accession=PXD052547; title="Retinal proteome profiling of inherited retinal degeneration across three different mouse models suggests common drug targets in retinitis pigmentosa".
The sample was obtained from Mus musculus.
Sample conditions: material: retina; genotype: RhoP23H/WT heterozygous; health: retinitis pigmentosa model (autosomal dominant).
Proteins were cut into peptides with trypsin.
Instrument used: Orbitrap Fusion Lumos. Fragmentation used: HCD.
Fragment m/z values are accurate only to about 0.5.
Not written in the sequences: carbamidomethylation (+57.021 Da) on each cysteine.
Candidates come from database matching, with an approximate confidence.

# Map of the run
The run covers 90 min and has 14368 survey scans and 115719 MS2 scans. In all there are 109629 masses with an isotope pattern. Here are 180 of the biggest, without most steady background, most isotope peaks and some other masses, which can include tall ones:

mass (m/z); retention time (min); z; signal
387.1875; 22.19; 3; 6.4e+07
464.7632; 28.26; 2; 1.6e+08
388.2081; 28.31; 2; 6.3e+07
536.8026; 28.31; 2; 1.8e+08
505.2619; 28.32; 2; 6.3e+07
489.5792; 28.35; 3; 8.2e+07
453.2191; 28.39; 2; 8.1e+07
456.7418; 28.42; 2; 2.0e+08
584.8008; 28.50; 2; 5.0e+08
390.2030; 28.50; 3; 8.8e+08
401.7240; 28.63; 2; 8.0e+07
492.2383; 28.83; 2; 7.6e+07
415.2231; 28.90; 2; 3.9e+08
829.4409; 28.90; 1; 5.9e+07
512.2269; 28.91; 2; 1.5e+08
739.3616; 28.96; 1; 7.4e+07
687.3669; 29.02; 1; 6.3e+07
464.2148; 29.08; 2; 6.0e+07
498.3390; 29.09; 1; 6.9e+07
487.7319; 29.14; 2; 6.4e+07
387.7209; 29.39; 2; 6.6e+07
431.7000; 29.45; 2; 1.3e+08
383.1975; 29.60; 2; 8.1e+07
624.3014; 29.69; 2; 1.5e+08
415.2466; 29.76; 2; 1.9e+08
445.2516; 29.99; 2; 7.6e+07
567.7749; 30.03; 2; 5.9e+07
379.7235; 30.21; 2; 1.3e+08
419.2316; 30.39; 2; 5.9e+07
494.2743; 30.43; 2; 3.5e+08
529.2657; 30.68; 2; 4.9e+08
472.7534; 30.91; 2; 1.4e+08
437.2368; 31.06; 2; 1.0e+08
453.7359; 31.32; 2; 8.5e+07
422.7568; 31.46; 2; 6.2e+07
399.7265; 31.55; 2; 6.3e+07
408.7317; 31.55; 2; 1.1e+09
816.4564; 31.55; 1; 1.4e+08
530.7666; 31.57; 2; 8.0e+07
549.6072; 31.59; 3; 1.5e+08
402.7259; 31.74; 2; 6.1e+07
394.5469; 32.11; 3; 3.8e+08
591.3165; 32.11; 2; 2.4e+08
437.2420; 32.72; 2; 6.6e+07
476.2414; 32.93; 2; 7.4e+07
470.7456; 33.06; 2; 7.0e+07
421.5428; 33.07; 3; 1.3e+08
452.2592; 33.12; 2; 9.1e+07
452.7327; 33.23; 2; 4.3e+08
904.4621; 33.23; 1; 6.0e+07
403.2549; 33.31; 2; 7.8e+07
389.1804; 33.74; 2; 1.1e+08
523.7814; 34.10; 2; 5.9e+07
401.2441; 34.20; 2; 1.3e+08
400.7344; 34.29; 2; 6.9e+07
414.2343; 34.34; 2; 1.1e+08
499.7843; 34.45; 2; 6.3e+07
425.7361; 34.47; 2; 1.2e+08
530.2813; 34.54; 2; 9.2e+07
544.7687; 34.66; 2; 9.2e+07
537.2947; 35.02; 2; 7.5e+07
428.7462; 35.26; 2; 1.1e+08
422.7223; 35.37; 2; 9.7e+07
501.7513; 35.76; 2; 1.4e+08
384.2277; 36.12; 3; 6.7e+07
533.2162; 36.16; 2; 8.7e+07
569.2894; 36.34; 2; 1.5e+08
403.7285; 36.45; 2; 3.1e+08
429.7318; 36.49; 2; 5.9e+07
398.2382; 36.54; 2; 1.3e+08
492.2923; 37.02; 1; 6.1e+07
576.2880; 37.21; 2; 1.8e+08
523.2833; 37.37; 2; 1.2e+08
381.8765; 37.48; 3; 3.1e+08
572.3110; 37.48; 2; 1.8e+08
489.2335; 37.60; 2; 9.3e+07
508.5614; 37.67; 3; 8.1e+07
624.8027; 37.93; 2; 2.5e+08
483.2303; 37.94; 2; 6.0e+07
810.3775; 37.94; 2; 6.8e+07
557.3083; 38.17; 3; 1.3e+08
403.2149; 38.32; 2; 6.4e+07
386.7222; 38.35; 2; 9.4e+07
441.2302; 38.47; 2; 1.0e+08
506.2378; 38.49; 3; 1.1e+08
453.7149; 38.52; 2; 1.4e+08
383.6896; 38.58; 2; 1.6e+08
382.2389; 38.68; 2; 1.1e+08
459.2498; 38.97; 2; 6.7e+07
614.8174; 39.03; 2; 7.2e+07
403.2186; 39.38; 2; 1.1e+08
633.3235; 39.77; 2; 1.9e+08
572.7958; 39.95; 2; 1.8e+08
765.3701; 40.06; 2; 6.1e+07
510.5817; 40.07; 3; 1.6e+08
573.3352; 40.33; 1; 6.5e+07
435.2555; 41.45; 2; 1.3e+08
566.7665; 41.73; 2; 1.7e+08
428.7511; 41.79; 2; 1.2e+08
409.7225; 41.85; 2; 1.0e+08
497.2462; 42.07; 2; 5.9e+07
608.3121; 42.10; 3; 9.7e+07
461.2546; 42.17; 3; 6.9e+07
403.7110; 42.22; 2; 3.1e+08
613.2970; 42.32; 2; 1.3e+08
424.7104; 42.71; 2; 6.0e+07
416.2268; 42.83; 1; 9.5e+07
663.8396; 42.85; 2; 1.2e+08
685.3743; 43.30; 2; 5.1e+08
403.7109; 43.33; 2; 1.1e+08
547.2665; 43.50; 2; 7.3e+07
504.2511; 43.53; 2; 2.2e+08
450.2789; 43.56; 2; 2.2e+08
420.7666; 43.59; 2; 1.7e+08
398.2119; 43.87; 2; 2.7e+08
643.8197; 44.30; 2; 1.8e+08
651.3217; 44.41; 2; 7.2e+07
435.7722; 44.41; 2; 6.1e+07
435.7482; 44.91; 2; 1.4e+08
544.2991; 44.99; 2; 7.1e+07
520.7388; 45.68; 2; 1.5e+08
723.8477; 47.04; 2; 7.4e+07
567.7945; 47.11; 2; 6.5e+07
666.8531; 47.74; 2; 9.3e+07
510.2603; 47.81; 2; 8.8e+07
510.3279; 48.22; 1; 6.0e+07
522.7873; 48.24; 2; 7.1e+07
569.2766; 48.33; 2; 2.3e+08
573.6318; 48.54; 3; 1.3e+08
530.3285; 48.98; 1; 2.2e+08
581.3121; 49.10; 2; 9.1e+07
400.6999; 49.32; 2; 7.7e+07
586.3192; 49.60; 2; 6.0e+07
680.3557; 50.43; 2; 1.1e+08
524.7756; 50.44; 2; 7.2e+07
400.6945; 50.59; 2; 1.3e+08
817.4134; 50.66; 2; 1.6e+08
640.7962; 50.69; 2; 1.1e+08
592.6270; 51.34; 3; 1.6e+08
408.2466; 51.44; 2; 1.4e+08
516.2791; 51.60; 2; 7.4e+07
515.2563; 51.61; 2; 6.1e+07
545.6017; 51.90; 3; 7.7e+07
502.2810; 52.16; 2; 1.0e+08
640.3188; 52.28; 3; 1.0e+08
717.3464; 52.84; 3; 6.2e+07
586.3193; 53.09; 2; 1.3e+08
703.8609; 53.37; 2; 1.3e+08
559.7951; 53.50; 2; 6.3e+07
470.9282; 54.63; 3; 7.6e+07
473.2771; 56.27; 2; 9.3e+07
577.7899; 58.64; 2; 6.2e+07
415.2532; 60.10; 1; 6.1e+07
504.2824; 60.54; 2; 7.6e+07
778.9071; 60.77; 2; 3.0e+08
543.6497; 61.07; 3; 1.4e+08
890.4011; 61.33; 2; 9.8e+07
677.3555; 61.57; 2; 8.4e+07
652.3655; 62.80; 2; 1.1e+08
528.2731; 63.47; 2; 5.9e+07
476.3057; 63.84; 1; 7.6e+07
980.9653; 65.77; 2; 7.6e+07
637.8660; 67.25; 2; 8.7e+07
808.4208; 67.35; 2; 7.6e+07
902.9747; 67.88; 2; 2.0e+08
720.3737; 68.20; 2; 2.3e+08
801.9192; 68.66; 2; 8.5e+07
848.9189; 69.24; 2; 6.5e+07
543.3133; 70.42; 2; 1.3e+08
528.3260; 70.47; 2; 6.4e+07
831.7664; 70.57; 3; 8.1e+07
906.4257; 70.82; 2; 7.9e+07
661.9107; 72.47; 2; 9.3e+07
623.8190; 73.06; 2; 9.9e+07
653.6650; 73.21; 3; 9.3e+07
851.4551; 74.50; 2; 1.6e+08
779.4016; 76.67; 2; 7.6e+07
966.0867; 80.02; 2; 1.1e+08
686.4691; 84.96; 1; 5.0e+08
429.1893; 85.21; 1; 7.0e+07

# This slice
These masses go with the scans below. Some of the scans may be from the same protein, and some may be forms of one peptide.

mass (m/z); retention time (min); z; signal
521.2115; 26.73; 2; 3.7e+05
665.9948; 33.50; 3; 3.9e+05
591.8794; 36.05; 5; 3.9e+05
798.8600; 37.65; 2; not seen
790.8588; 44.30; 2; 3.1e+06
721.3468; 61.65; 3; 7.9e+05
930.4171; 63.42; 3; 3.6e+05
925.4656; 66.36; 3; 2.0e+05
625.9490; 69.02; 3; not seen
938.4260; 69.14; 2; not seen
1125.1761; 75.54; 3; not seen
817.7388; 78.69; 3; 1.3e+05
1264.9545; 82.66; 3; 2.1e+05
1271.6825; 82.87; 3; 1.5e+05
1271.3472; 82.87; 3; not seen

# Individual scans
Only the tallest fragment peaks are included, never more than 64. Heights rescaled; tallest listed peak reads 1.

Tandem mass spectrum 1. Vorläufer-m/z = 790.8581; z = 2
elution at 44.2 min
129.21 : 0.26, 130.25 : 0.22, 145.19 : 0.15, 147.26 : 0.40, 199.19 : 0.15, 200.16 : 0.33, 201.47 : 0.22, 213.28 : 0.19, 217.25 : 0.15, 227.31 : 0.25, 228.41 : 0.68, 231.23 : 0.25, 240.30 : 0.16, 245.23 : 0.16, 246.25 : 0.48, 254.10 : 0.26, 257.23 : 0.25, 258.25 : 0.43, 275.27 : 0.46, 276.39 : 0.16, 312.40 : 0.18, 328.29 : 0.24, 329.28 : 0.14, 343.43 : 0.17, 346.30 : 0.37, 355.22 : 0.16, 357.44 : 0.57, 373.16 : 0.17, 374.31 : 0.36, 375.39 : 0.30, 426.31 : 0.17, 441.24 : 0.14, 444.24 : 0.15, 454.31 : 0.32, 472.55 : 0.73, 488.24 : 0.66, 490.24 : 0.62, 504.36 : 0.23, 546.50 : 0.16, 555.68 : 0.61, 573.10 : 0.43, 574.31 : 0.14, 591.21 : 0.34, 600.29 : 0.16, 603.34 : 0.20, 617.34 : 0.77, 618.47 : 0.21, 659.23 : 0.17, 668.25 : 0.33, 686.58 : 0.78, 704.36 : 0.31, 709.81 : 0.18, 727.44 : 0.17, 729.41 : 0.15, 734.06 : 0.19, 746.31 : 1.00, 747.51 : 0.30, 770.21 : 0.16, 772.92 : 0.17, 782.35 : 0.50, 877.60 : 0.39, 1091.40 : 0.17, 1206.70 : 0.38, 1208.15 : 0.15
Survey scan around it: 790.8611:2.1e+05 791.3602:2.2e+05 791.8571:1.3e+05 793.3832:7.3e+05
Possible sequences:
#1 SGTEDTLMEENVQK [secure, 99%]
Identified fragments: y6 746.31; y5 617.34; y4 488.24; b5 490.24; p-H2O 2+ 782.35; b3 246.25; y2 275.27; y1 147.26; y7 877.60; y10 1206.70; y3 374.31; b6 591.21; y11 2+ 668.25; b7 704.36; y6 13C 747.51; y1-H2O 129.21; y2-H2O 257.23; y5 13C 618.47; y9 1091.40; y5-NH3 600.29; y9 2+ 546.50; y6-NH3 729.41; b2 145.19

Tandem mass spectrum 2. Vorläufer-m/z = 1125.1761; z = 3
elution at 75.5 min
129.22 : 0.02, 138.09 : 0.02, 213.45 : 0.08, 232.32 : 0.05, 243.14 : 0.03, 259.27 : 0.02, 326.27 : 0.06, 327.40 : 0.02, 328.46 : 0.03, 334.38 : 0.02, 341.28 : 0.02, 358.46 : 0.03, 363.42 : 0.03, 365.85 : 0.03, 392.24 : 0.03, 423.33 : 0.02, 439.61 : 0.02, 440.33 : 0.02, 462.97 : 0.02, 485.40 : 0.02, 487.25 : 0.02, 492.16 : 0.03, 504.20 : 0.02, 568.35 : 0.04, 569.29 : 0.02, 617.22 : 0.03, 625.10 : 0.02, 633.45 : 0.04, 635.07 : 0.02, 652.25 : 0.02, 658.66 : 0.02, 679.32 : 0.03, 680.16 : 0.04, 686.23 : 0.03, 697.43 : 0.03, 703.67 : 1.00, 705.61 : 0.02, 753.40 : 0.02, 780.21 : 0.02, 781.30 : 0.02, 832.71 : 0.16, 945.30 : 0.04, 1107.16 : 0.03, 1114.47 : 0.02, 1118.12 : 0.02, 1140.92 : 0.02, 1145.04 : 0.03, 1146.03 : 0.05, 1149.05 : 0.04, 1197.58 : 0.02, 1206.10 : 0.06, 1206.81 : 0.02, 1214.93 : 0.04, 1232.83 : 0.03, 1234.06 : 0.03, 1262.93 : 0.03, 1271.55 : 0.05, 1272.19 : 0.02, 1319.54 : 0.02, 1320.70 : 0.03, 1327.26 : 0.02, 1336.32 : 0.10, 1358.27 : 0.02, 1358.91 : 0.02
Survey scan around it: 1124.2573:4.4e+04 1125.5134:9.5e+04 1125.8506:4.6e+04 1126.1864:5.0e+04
Possible sequences:
#1 KTQQ[Deamidated]FFDEM[Oxidation]ADPDLLEESSSLLEPNEMGR [outside chance, 30%]
#2 KTQQFFDEM[Oxidation]ADPDLLEESSSLLEPNEMGR via the M+1 peak [outside chance, 25%]
#3 KTQ[Deamidated]QFFDEM[Oxidation]ADPDLLEESSSLLEPNEMGR [outside chance, 25%]
Identified fragments, assuming the first: y6 703.67; y7 832.71; b23 2+ 1336.32; b2-NH3 213.45; y2 232.32; b11 2+ 680.16; y11 1232.83; b3 358.46; y3 363.42; b11 1358.91

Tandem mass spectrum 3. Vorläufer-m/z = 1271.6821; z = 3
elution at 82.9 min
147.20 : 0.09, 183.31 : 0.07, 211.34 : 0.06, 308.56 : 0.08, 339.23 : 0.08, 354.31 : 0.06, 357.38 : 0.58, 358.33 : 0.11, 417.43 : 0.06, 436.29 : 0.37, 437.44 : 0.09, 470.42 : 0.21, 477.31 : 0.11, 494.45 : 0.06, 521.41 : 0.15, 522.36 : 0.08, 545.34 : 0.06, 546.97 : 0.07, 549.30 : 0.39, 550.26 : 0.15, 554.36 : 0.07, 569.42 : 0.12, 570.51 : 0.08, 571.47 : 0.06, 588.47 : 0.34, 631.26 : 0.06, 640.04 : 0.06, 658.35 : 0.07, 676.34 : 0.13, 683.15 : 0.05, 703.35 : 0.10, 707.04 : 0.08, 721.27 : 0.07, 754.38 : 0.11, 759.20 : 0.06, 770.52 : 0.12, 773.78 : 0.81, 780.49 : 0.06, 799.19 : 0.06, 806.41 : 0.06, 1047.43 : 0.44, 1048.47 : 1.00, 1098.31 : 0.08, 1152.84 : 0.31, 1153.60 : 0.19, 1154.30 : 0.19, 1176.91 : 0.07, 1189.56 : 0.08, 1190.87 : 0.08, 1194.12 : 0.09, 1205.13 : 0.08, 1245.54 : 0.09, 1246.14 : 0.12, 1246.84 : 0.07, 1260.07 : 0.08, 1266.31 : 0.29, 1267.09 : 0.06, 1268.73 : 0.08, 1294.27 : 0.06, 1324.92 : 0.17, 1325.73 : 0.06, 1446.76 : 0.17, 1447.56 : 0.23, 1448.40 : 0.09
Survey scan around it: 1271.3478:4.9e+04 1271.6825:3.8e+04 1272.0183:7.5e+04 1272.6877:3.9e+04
Possible sequences:
#1 LSSSFGNLDPFGTGQPLPPLQIPQQSAQ[Deamidated]HSIVLPLK [outside chance, 20%]
#2 LSSSFGNLDPFGTGQ[Deamidated]PLPPLQIPQQSAQHSIVLPLK [outside chance, 15%]
#3 LSSSFGNLDPFGTGQPLPPLQIPQ[Deamidated]QSAQHSIVLPLK [outside chance, 10%]
#4 LSSSFGNLDPFGTGQPLPPLQIPQQSAQHSIVLPLK via the M+1 peak [outside chance, 10%]
Identified fragments, assuming the first: y19 2+ 1048.47; y3 357.38; y21 2+ 1152.84; y4 470.42; y25 2+ 1324.92; y27 2+ 1446.76; b7-NH3 676.34; y23 2+ 1246.14; y5 569.42; y3 13C 358.33; y1 147.20; y3-H2O 339.23; y34 3+ 1205.13; y31 3+ 1098.31; b2-H2O 183.31; b24 2+ 1246.84; b8 806.41

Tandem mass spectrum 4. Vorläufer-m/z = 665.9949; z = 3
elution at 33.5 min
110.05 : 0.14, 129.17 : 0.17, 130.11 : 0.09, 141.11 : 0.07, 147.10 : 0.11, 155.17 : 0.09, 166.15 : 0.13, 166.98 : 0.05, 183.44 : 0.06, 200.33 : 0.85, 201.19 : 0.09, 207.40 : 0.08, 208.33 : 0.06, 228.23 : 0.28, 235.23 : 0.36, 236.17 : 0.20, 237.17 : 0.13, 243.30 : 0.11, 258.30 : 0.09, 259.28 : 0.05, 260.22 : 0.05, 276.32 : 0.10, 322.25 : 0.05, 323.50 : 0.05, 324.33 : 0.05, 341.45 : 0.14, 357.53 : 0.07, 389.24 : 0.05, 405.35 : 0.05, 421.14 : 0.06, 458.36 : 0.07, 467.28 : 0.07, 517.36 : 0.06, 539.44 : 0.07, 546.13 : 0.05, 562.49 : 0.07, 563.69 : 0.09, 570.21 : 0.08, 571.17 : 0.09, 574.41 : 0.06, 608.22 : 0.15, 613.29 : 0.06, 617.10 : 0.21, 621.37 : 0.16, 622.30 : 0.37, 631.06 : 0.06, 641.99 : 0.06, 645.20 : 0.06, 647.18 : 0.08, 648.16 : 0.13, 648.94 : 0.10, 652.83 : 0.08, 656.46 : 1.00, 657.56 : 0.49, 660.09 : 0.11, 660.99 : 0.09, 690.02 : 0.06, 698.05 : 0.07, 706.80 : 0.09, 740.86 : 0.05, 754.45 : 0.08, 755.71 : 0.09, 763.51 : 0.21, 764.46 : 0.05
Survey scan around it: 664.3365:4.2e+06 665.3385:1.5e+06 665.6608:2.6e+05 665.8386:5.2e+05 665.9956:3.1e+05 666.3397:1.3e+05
Possible sequences:
#1 NILENTPENHPDHSHLK via the M+1 peak [uncertain, 60%]
#2 NILENTPEN[Deamidated]HPDHSHLK [outside chance, 25%]
Identified fragments, assuming the first: a2 200.33; b2 228.23; y13 2+ 763.51; b16 3+ 617.10; y1-H2O 129.17; y5 621.37; b3 341.45; Imm-H 110.05; p-H2O 3+ 660.09; y1 147.10; y12 2+ 706.80; a7 or y13-H2O 2+ 754.45; y4-NH3 467.28

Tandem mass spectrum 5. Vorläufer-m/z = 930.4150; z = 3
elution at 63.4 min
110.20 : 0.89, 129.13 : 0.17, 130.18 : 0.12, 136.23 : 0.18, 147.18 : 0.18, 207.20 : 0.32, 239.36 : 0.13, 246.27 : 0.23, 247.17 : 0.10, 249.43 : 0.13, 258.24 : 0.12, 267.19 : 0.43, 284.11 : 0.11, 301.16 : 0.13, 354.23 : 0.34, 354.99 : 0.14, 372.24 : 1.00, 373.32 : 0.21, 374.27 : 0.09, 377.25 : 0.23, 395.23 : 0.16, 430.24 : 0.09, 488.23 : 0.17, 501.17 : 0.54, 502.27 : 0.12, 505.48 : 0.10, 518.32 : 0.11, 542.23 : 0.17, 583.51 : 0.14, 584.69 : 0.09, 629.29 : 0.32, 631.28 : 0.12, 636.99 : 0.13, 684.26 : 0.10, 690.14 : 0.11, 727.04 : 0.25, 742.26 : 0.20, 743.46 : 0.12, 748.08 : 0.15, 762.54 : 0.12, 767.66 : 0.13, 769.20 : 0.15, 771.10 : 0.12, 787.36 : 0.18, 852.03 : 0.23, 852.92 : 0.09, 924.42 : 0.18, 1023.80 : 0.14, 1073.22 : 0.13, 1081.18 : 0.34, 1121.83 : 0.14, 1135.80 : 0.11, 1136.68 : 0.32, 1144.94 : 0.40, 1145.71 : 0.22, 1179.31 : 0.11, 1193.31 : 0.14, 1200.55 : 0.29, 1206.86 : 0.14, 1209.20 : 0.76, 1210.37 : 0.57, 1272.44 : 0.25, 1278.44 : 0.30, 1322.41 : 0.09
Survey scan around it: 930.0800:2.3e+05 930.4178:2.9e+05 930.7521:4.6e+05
Possible sequences: no peptide assigned

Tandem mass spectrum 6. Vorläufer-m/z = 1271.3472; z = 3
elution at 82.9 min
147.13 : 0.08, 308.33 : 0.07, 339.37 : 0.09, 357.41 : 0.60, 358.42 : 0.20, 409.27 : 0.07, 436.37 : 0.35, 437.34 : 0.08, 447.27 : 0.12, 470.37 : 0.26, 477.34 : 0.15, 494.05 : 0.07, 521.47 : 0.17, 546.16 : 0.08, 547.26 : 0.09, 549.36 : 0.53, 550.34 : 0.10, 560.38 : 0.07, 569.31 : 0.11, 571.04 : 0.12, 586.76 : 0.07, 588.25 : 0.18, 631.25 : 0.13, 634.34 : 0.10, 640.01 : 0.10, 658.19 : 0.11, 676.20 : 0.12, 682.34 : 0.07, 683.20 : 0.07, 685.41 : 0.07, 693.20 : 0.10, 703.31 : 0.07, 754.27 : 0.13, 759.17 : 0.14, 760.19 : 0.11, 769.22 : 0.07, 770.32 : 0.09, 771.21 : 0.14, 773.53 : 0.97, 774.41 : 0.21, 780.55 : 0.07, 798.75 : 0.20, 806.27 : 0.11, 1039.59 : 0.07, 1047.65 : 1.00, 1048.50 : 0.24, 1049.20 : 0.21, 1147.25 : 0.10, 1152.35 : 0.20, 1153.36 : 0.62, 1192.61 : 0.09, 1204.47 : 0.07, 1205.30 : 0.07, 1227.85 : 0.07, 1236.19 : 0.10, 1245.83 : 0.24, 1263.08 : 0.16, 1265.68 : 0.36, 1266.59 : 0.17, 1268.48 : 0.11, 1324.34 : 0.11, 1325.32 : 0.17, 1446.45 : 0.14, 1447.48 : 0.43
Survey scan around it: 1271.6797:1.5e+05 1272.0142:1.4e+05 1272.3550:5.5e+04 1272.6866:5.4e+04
Possible sequences:
#1 LSSSFGNLDPFGTGQPLPPLQIPQQSAQHSIVLPLK [probable, 90%]
Identified fragments: y19 2+ 1047.65; y14 2+ 773.53; y3 357.41; p-H2O 3+ 1265.68; y4 470.37; y3 13C 358.42; y27 2+ 1446.45; b7-NH3 676.20; y25 2+ 1324.34; b8 806.27; y5 569.31; y23-H2O 2+ 1236.19; b7 693.20; y3-H2O 339.37; y11 1192.61; y1 147.13; b12-H2O 1204.47; y6 682.34

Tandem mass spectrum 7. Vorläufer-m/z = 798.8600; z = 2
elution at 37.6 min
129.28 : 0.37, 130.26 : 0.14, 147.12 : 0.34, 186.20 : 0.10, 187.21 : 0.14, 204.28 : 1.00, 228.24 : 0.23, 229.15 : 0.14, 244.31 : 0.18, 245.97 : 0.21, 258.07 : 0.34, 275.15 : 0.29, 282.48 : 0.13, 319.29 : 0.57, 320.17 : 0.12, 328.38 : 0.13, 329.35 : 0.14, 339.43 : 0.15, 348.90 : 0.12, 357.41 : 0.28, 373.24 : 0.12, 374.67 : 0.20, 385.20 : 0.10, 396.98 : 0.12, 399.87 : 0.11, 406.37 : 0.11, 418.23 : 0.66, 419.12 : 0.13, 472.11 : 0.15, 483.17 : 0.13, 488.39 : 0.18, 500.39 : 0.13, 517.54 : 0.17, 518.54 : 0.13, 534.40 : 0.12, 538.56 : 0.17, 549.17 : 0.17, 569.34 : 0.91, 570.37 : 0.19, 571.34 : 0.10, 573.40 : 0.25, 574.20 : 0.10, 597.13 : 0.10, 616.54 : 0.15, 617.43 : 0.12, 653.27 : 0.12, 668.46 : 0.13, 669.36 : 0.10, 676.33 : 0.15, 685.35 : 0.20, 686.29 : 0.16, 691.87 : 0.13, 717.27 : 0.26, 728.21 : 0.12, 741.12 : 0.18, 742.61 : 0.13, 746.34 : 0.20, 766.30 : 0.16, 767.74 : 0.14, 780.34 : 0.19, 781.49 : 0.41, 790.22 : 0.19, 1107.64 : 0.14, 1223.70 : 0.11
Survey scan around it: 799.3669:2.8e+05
Compared with scan 1, the neutral mass is about 16.00 Da heavier. Recurring here: that scan's b3, y1, y2, y4 and y6. Moved by the same mass: scan 1's y9 to 1107.64.
Possible sequences:
#1 SGTEDTLM[Oxidation]EENVQK [secure, 99%]
Identified fragments: y1-H2O or y2-H2O 2+ 129.28; y1 147.12; y2-NH3 258.07; y2 275.15; b3 245.97; y6 746.34; y4 488.39; y11 2+ or a7 676.33; b5-H2O 472.11; y9 1107.64

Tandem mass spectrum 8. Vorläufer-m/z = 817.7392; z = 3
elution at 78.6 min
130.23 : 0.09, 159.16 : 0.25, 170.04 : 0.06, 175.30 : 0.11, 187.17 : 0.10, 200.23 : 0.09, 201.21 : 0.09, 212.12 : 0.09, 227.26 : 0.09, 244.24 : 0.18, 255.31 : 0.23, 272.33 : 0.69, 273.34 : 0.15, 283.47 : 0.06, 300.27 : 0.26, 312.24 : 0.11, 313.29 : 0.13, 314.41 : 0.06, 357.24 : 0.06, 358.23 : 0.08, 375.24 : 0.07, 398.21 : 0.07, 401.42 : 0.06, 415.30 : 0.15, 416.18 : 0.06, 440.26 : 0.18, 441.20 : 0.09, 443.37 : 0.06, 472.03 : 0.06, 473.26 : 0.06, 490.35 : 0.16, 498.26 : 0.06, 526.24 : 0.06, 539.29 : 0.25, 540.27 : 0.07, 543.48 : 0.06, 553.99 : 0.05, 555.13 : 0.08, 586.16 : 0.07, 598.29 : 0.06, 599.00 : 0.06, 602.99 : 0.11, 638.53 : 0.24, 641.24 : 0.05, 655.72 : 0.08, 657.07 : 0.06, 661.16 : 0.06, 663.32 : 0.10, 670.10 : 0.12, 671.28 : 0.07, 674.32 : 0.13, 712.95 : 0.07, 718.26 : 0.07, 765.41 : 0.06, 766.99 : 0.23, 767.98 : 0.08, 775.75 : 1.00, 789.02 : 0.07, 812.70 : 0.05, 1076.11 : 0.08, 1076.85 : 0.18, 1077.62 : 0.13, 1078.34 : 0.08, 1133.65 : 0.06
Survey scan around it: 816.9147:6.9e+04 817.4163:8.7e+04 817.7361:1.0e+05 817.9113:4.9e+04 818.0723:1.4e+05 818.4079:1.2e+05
Possible sequences:
#1 WLDQMDIPNTLEDLEVVQHR [secure, 99%]
Identified fragments: y13 2+ 775.75; a2 272.33; b2 300.27; y4 539.29; Imm-W 159.16; y5 638.53; y18 2+ 1076.85; y3 440.26; b3 415.30; b5 674.32; y11 2+ 670.10; y2 312.24; y1 175.30; y14 3+ 555.13; y4 13C 540.27; b10-H2O 2+ 599.00; b3 13C 416.18; b4-NH3 526.24; y8 2+ 498.26

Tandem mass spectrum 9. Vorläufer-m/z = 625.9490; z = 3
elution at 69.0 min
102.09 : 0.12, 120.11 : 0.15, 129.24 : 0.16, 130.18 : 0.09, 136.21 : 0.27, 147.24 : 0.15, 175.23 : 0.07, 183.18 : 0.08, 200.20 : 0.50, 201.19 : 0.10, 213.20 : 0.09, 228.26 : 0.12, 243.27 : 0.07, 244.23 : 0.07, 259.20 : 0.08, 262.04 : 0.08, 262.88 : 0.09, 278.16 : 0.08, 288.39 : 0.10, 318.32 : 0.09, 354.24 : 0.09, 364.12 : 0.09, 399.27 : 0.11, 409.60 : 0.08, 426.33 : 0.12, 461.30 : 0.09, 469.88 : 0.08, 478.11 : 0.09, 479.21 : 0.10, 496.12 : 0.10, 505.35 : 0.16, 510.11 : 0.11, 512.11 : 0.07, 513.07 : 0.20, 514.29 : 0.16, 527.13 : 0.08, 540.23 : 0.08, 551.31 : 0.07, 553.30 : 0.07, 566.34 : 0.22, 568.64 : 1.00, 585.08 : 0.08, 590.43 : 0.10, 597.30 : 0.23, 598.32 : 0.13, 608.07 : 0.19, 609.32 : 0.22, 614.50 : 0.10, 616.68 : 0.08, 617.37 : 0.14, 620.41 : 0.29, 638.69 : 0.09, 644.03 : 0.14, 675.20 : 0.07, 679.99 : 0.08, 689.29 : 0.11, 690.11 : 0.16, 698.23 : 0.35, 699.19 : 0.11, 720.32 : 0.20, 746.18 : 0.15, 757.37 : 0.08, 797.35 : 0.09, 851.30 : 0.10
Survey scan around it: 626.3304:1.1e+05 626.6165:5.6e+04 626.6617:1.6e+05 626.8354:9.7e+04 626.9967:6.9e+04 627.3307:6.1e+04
Possible sequences:
#1 NISEAELEEYTSTMMK [secure, 99%]
Identified fragments: a2 200.20; y6 698.23; Imm-Y 136.21; y5 597.30; y1 147.24; b2 228.26; y6 13C 699.19; y4 510.11; y8 2+ 496.12; b7 757.37; y2 278.16; y10 2+ 616.68; y9-H2O 2+ 551.31

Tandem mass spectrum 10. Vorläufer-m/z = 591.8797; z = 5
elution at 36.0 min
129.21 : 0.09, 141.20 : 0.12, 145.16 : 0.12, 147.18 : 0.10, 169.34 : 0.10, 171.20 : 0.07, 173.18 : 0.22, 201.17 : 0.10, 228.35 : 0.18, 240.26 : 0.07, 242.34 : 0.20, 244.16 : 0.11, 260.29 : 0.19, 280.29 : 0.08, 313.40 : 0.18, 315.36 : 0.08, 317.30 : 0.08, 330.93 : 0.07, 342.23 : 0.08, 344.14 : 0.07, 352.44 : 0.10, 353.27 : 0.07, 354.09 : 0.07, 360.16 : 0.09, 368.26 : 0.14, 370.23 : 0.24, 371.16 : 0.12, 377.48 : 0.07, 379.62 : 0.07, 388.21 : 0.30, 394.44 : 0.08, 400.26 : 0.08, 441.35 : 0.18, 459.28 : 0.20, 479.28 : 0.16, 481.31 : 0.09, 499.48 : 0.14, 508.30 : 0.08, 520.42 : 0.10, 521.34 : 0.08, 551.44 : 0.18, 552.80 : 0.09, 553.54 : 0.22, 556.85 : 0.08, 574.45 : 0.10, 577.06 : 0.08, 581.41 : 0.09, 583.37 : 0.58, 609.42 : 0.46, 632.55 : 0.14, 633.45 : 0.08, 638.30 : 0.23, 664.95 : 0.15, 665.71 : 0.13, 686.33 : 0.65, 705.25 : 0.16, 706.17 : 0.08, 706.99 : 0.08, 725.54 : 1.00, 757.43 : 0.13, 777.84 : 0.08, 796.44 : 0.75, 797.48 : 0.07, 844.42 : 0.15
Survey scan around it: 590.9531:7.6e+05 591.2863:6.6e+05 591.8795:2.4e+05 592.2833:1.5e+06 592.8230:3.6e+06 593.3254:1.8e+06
Possible sequences: none found

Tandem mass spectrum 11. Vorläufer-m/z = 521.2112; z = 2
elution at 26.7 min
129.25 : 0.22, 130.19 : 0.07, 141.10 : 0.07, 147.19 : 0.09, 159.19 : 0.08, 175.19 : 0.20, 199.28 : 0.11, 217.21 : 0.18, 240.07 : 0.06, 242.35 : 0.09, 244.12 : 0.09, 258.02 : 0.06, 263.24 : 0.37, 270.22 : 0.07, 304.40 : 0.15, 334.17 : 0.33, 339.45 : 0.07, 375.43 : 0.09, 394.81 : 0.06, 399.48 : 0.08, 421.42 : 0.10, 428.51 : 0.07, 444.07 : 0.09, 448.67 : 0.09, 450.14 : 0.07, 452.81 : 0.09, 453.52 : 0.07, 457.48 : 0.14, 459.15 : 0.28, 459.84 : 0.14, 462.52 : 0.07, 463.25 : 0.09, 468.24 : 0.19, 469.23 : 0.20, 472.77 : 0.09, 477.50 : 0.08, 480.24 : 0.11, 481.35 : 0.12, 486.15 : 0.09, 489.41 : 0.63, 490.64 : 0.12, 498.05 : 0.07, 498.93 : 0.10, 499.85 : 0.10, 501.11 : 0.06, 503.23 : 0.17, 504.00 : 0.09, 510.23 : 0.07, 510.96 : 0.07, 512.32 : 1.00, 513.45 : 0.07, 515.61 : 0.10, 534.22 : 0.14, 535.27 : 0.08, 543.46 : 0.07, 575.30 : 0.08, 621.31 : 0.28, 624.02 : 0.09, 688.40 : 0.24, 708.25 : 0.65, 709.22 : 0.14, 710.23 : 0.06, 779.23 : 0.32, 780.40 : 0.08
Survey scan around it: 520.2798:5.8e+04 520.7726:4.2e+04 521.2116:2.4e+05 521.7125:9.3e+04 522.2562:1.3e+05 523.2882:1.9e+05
Possible sequences:
#1 M[Oxidation]DASSTEER [secure, 99%]
Identified fragments: p-H2O 2+ 512.32; y6 708.25; b2 263.24; b3 334.17; y7 779.23; y5 621.31; y1 175.19; y2 304.40; y6 13C 709.22; y4 534.22; y7 13C 780.40

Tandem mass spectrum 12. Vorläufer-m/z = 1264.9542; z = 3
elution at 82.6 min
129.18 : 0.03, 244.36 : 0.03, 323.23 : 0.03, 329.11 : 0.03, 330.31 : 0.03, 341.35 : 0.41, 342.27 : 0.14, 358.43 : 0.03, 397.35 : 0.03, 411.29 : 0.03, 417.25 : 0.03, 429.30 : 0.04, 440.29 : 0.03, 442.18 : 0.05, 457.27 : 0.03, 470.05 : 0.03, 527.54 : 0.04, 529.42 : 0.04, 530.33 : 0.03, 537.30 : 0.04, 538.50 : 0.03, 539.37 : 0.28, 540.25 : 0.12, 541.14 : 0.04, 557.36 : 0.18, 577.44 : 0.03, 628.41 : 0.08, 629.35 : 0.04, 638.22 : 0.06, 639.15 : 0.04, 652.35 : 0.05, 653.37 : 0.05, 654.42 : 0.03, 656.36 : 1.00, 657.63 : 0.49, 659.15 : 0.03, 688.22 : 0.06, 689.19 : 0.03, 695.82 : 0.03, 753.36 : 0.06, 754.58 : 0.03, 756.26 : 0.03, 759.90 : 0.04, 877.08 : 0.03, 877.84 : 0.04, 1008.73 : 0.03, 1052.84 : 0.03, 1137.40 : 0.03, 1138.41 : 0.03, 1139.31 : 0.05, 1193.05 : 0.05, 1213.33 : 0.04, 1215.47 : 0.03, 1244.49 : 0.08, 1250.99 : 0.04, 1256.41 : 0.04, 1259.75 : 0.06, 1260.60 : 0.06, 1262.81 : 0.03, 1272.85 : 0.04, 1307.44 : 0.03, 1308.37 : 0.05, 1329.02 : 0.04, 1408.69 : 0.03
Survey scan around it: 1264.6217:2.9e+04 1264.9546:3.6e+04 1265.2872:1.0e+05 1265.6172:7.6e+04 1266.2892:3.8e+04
Possible sequences:
#1 KAEEVVPPAMYQFSQYVCQQTGLEMPQLPTPPK via the M+1 peak [favoured, 70%]
Identified fragments: b6 656.36; y3 341.35; y5 539.37; b5 557.36; y5 13C 540.25; a6 628.41; b7 753.36; y4 442.18; y6 652.35; y3-H2O 323.23; y2 244.36; b4-H2O 440.29; y13 1408.69; b3 329.11; y1-H2O 129.18; y9 1008.73; b11 1215.47

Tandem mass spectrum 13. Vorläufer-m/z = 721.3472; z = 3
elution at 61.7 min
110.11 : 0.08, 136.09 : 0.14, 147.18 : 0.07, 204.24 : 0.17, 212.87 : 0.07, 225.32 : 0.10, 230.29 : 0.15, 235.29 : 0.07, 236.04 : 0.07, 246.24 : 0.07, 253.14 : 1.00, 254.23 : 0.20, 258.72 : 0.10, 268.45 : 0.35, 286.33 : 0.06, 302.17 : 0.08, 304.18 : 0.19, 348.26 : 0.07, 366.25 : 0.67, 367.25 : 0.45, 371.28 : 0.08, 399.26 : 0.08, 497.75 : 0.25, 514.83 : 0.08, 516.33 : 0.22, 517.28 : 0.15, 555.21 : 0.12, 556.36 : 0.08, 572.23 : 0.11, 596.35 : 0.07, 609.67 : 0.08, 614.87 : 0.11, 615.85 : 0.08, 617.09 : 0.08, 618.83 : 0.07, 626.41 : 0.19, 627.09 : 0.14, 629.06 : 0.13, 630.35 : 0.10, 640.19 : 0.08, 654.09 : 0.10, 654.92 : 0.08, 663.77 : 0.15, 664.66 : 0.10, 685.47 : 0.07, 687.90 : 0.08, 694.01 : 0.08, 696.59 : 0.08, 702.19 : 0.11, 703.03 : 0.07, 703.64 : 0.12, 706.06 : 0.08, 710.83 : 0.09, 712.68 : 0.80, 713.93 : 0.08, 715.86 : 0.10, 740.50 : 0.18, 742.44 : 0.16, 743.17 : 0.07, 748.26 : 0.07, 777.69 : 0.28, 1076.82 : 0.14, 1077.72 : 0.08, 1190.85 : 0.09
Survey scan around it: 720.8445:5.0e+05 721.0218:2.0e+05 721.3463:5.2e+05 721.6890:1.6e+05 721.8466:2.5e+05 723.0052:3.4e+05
Possible sequences: unknown

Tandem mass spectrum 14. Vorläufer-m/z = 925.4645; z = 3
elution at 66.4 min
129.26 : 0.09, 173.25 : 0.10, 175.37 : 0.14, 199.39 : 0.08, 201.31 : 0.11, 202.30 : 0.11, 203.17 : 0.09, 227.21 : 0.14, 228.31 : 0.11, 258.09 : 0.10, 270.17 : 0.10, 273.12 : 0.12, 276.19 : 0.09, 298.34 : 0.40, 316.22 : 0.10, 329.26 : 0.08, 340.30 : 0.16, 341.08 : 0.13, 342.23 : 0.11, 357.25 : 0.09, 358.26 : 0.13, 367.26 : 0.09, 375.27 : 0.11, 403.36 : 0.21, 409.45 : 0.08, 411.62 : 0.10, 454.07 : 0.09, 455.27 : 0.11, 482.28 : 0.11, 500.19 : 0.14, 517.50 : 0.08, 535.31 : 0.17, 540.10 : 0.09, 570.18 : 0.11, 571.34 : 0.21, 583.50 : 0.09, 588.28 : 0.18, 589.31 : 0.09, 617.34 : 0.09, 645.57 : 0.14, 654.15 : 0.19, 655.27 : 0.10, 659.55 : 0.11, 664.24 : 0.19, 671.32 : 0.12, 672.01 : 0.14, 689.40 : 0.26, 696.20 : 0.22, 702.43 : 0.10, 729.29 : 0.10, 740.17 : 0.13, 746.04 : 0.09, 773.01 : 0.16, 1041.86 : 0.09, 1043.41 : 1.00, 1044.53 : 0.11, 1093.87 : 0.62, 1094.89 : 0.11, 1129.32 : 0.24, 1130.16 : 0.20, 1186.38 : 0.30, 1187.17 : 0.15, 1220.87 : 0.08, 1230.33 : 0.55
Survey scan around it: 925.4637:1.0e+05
Possible sequences:
#1 DSLSNATPCAVLRPSGAVVTLECVEK via the M+1 peak [outside chance, 35%]
Identified fragments: y19 2+ 1043.41; y20 2+ 1093.87; y22 2+ 1186.38; b7 689.40; y21 2+ 1129.32; b4 403.36; y5 664.24; b6 588.28; y4 535.31; y14 2+ 773.01; y3-NH3 358.26; b7-H2O 671.32; y3 375.27; b3 316.22; b6 13C 589.31; y2 276.19; y3-H2O 357.25

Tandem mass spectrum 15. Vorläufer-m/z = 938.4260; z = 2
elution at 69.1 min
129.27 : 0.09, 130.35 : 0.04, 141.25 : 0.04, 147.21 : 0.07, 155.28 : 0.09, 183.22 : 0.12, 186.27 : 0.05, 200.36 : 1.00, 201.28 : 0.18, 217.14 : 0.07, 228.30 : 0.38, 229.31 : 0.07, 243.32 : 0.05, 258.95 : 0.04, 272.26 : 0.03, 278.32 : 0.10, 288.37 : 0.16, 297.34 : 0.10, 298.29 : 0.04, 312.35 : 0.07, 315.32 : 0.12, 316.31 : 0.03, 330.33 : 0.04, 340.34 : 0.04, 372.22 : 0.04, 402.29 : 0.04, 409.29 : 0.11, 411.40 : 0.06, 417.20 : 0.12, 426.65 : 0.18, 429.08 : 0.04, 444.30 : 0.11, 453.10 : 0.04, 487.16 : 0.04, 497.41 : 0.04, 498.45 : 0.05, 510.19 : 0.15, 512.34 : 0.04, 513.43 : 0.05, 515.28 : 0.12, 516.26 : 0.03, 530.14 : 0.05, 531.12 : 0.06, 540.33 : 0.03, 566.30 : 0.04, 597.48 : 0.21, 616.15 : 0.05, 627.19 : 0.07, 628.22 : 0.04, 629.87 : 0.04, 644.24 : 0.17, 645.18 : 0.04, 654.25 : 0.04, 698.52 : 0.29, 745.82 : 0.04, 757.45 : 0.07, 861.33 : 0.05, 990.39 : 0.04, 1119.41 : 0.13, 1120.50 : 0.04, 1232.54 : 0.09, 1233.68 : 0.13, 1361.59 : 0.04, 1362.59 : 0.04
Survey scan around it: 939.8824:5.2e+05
The same neutral mass as scan 9, at another charge and at about the same time. Recurring here: that scan's b2, b7, y1, y2, y4, y5 and y6.
Possible sequences:
#1 NISEAELEEYTSTMMK [secure, 99%]
Identified fragments: a2 200.36; b2 228.30; y6 698.52; y5 597.48; b6 644.24; y4 510.19; y9 1119.41; b3 315.32; b5 515.28; y3 409.29; b4 444.30; b3-H2O 297.34; y2 278.32; y1-H2O 129.27; y10 1232.54; b7 757.45; y1 147.21; y7 861.33; b5-NH3 498.45; y8 990.39; y9 13C 1120.50; b6 13C 645.18; b5-H2O 497.41; y11 1361.59; b5 13C 516.26

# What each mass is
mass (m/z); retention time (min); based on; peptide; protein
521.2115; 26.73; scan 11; M[Oxidation]DASSTEER; Scgn
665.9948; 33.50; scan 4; NILENTPENHPDHSHLK via the M+1 peak (uncertain); Itsn1
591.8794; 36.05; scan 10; not assigned; -
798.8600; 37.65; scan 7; SGTEDTLM[Oxidation]EENVQK; Scgn
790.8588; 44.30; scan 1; SGTEDTLMEENVQK; Scgn
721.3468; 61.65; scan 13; not assigned; -
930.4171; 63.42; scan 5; not assigned; -
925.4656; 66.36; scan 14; DSLSNATPCAVLRPSGAVVTLECVEK via the M+1 peak (only a guess); Nosip, if the peptide is right
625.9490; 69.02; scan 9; NISEAELEEYTSTMMK; Scgn
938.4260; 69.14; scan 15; NISEAELEEYTSTMMK; Scgn
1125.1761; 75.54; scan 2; KTQQ[Deamidated]FFDEM[Oxidation]ADPDLLEESSSLLEPNEMGR (modification uncertain); a variant or close relative of Atp6v0a1
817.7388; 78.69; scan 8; WLDQMDIPNTLEDLEVVQHR; Sptb
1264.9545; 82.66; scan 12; KAEEVVPPAMYQFSQYVCQQTGLEMPQLPTPPK via the M+1 peak (uncertain); Micos13, if the peptide is right
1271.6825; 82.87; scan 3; LSSSFGNLDPFGTGQPLPPLQIPQQSAQ[Deamidated]HSIVLPLK (only a guess); Sec31a, if the peptide is right
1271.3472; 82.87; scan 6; LSSSFGNLDPFGTGQPLPPLQIPQQSAQHSIVLPLK; Sec31a

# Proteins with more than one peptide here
- Scans 1, 7, 9, 11 and 15: 3 peptides of Secretagogin (Scgn, Q91WD9). These scans cover residues 48-61, 144-159 and 190-198 of its 276 residues.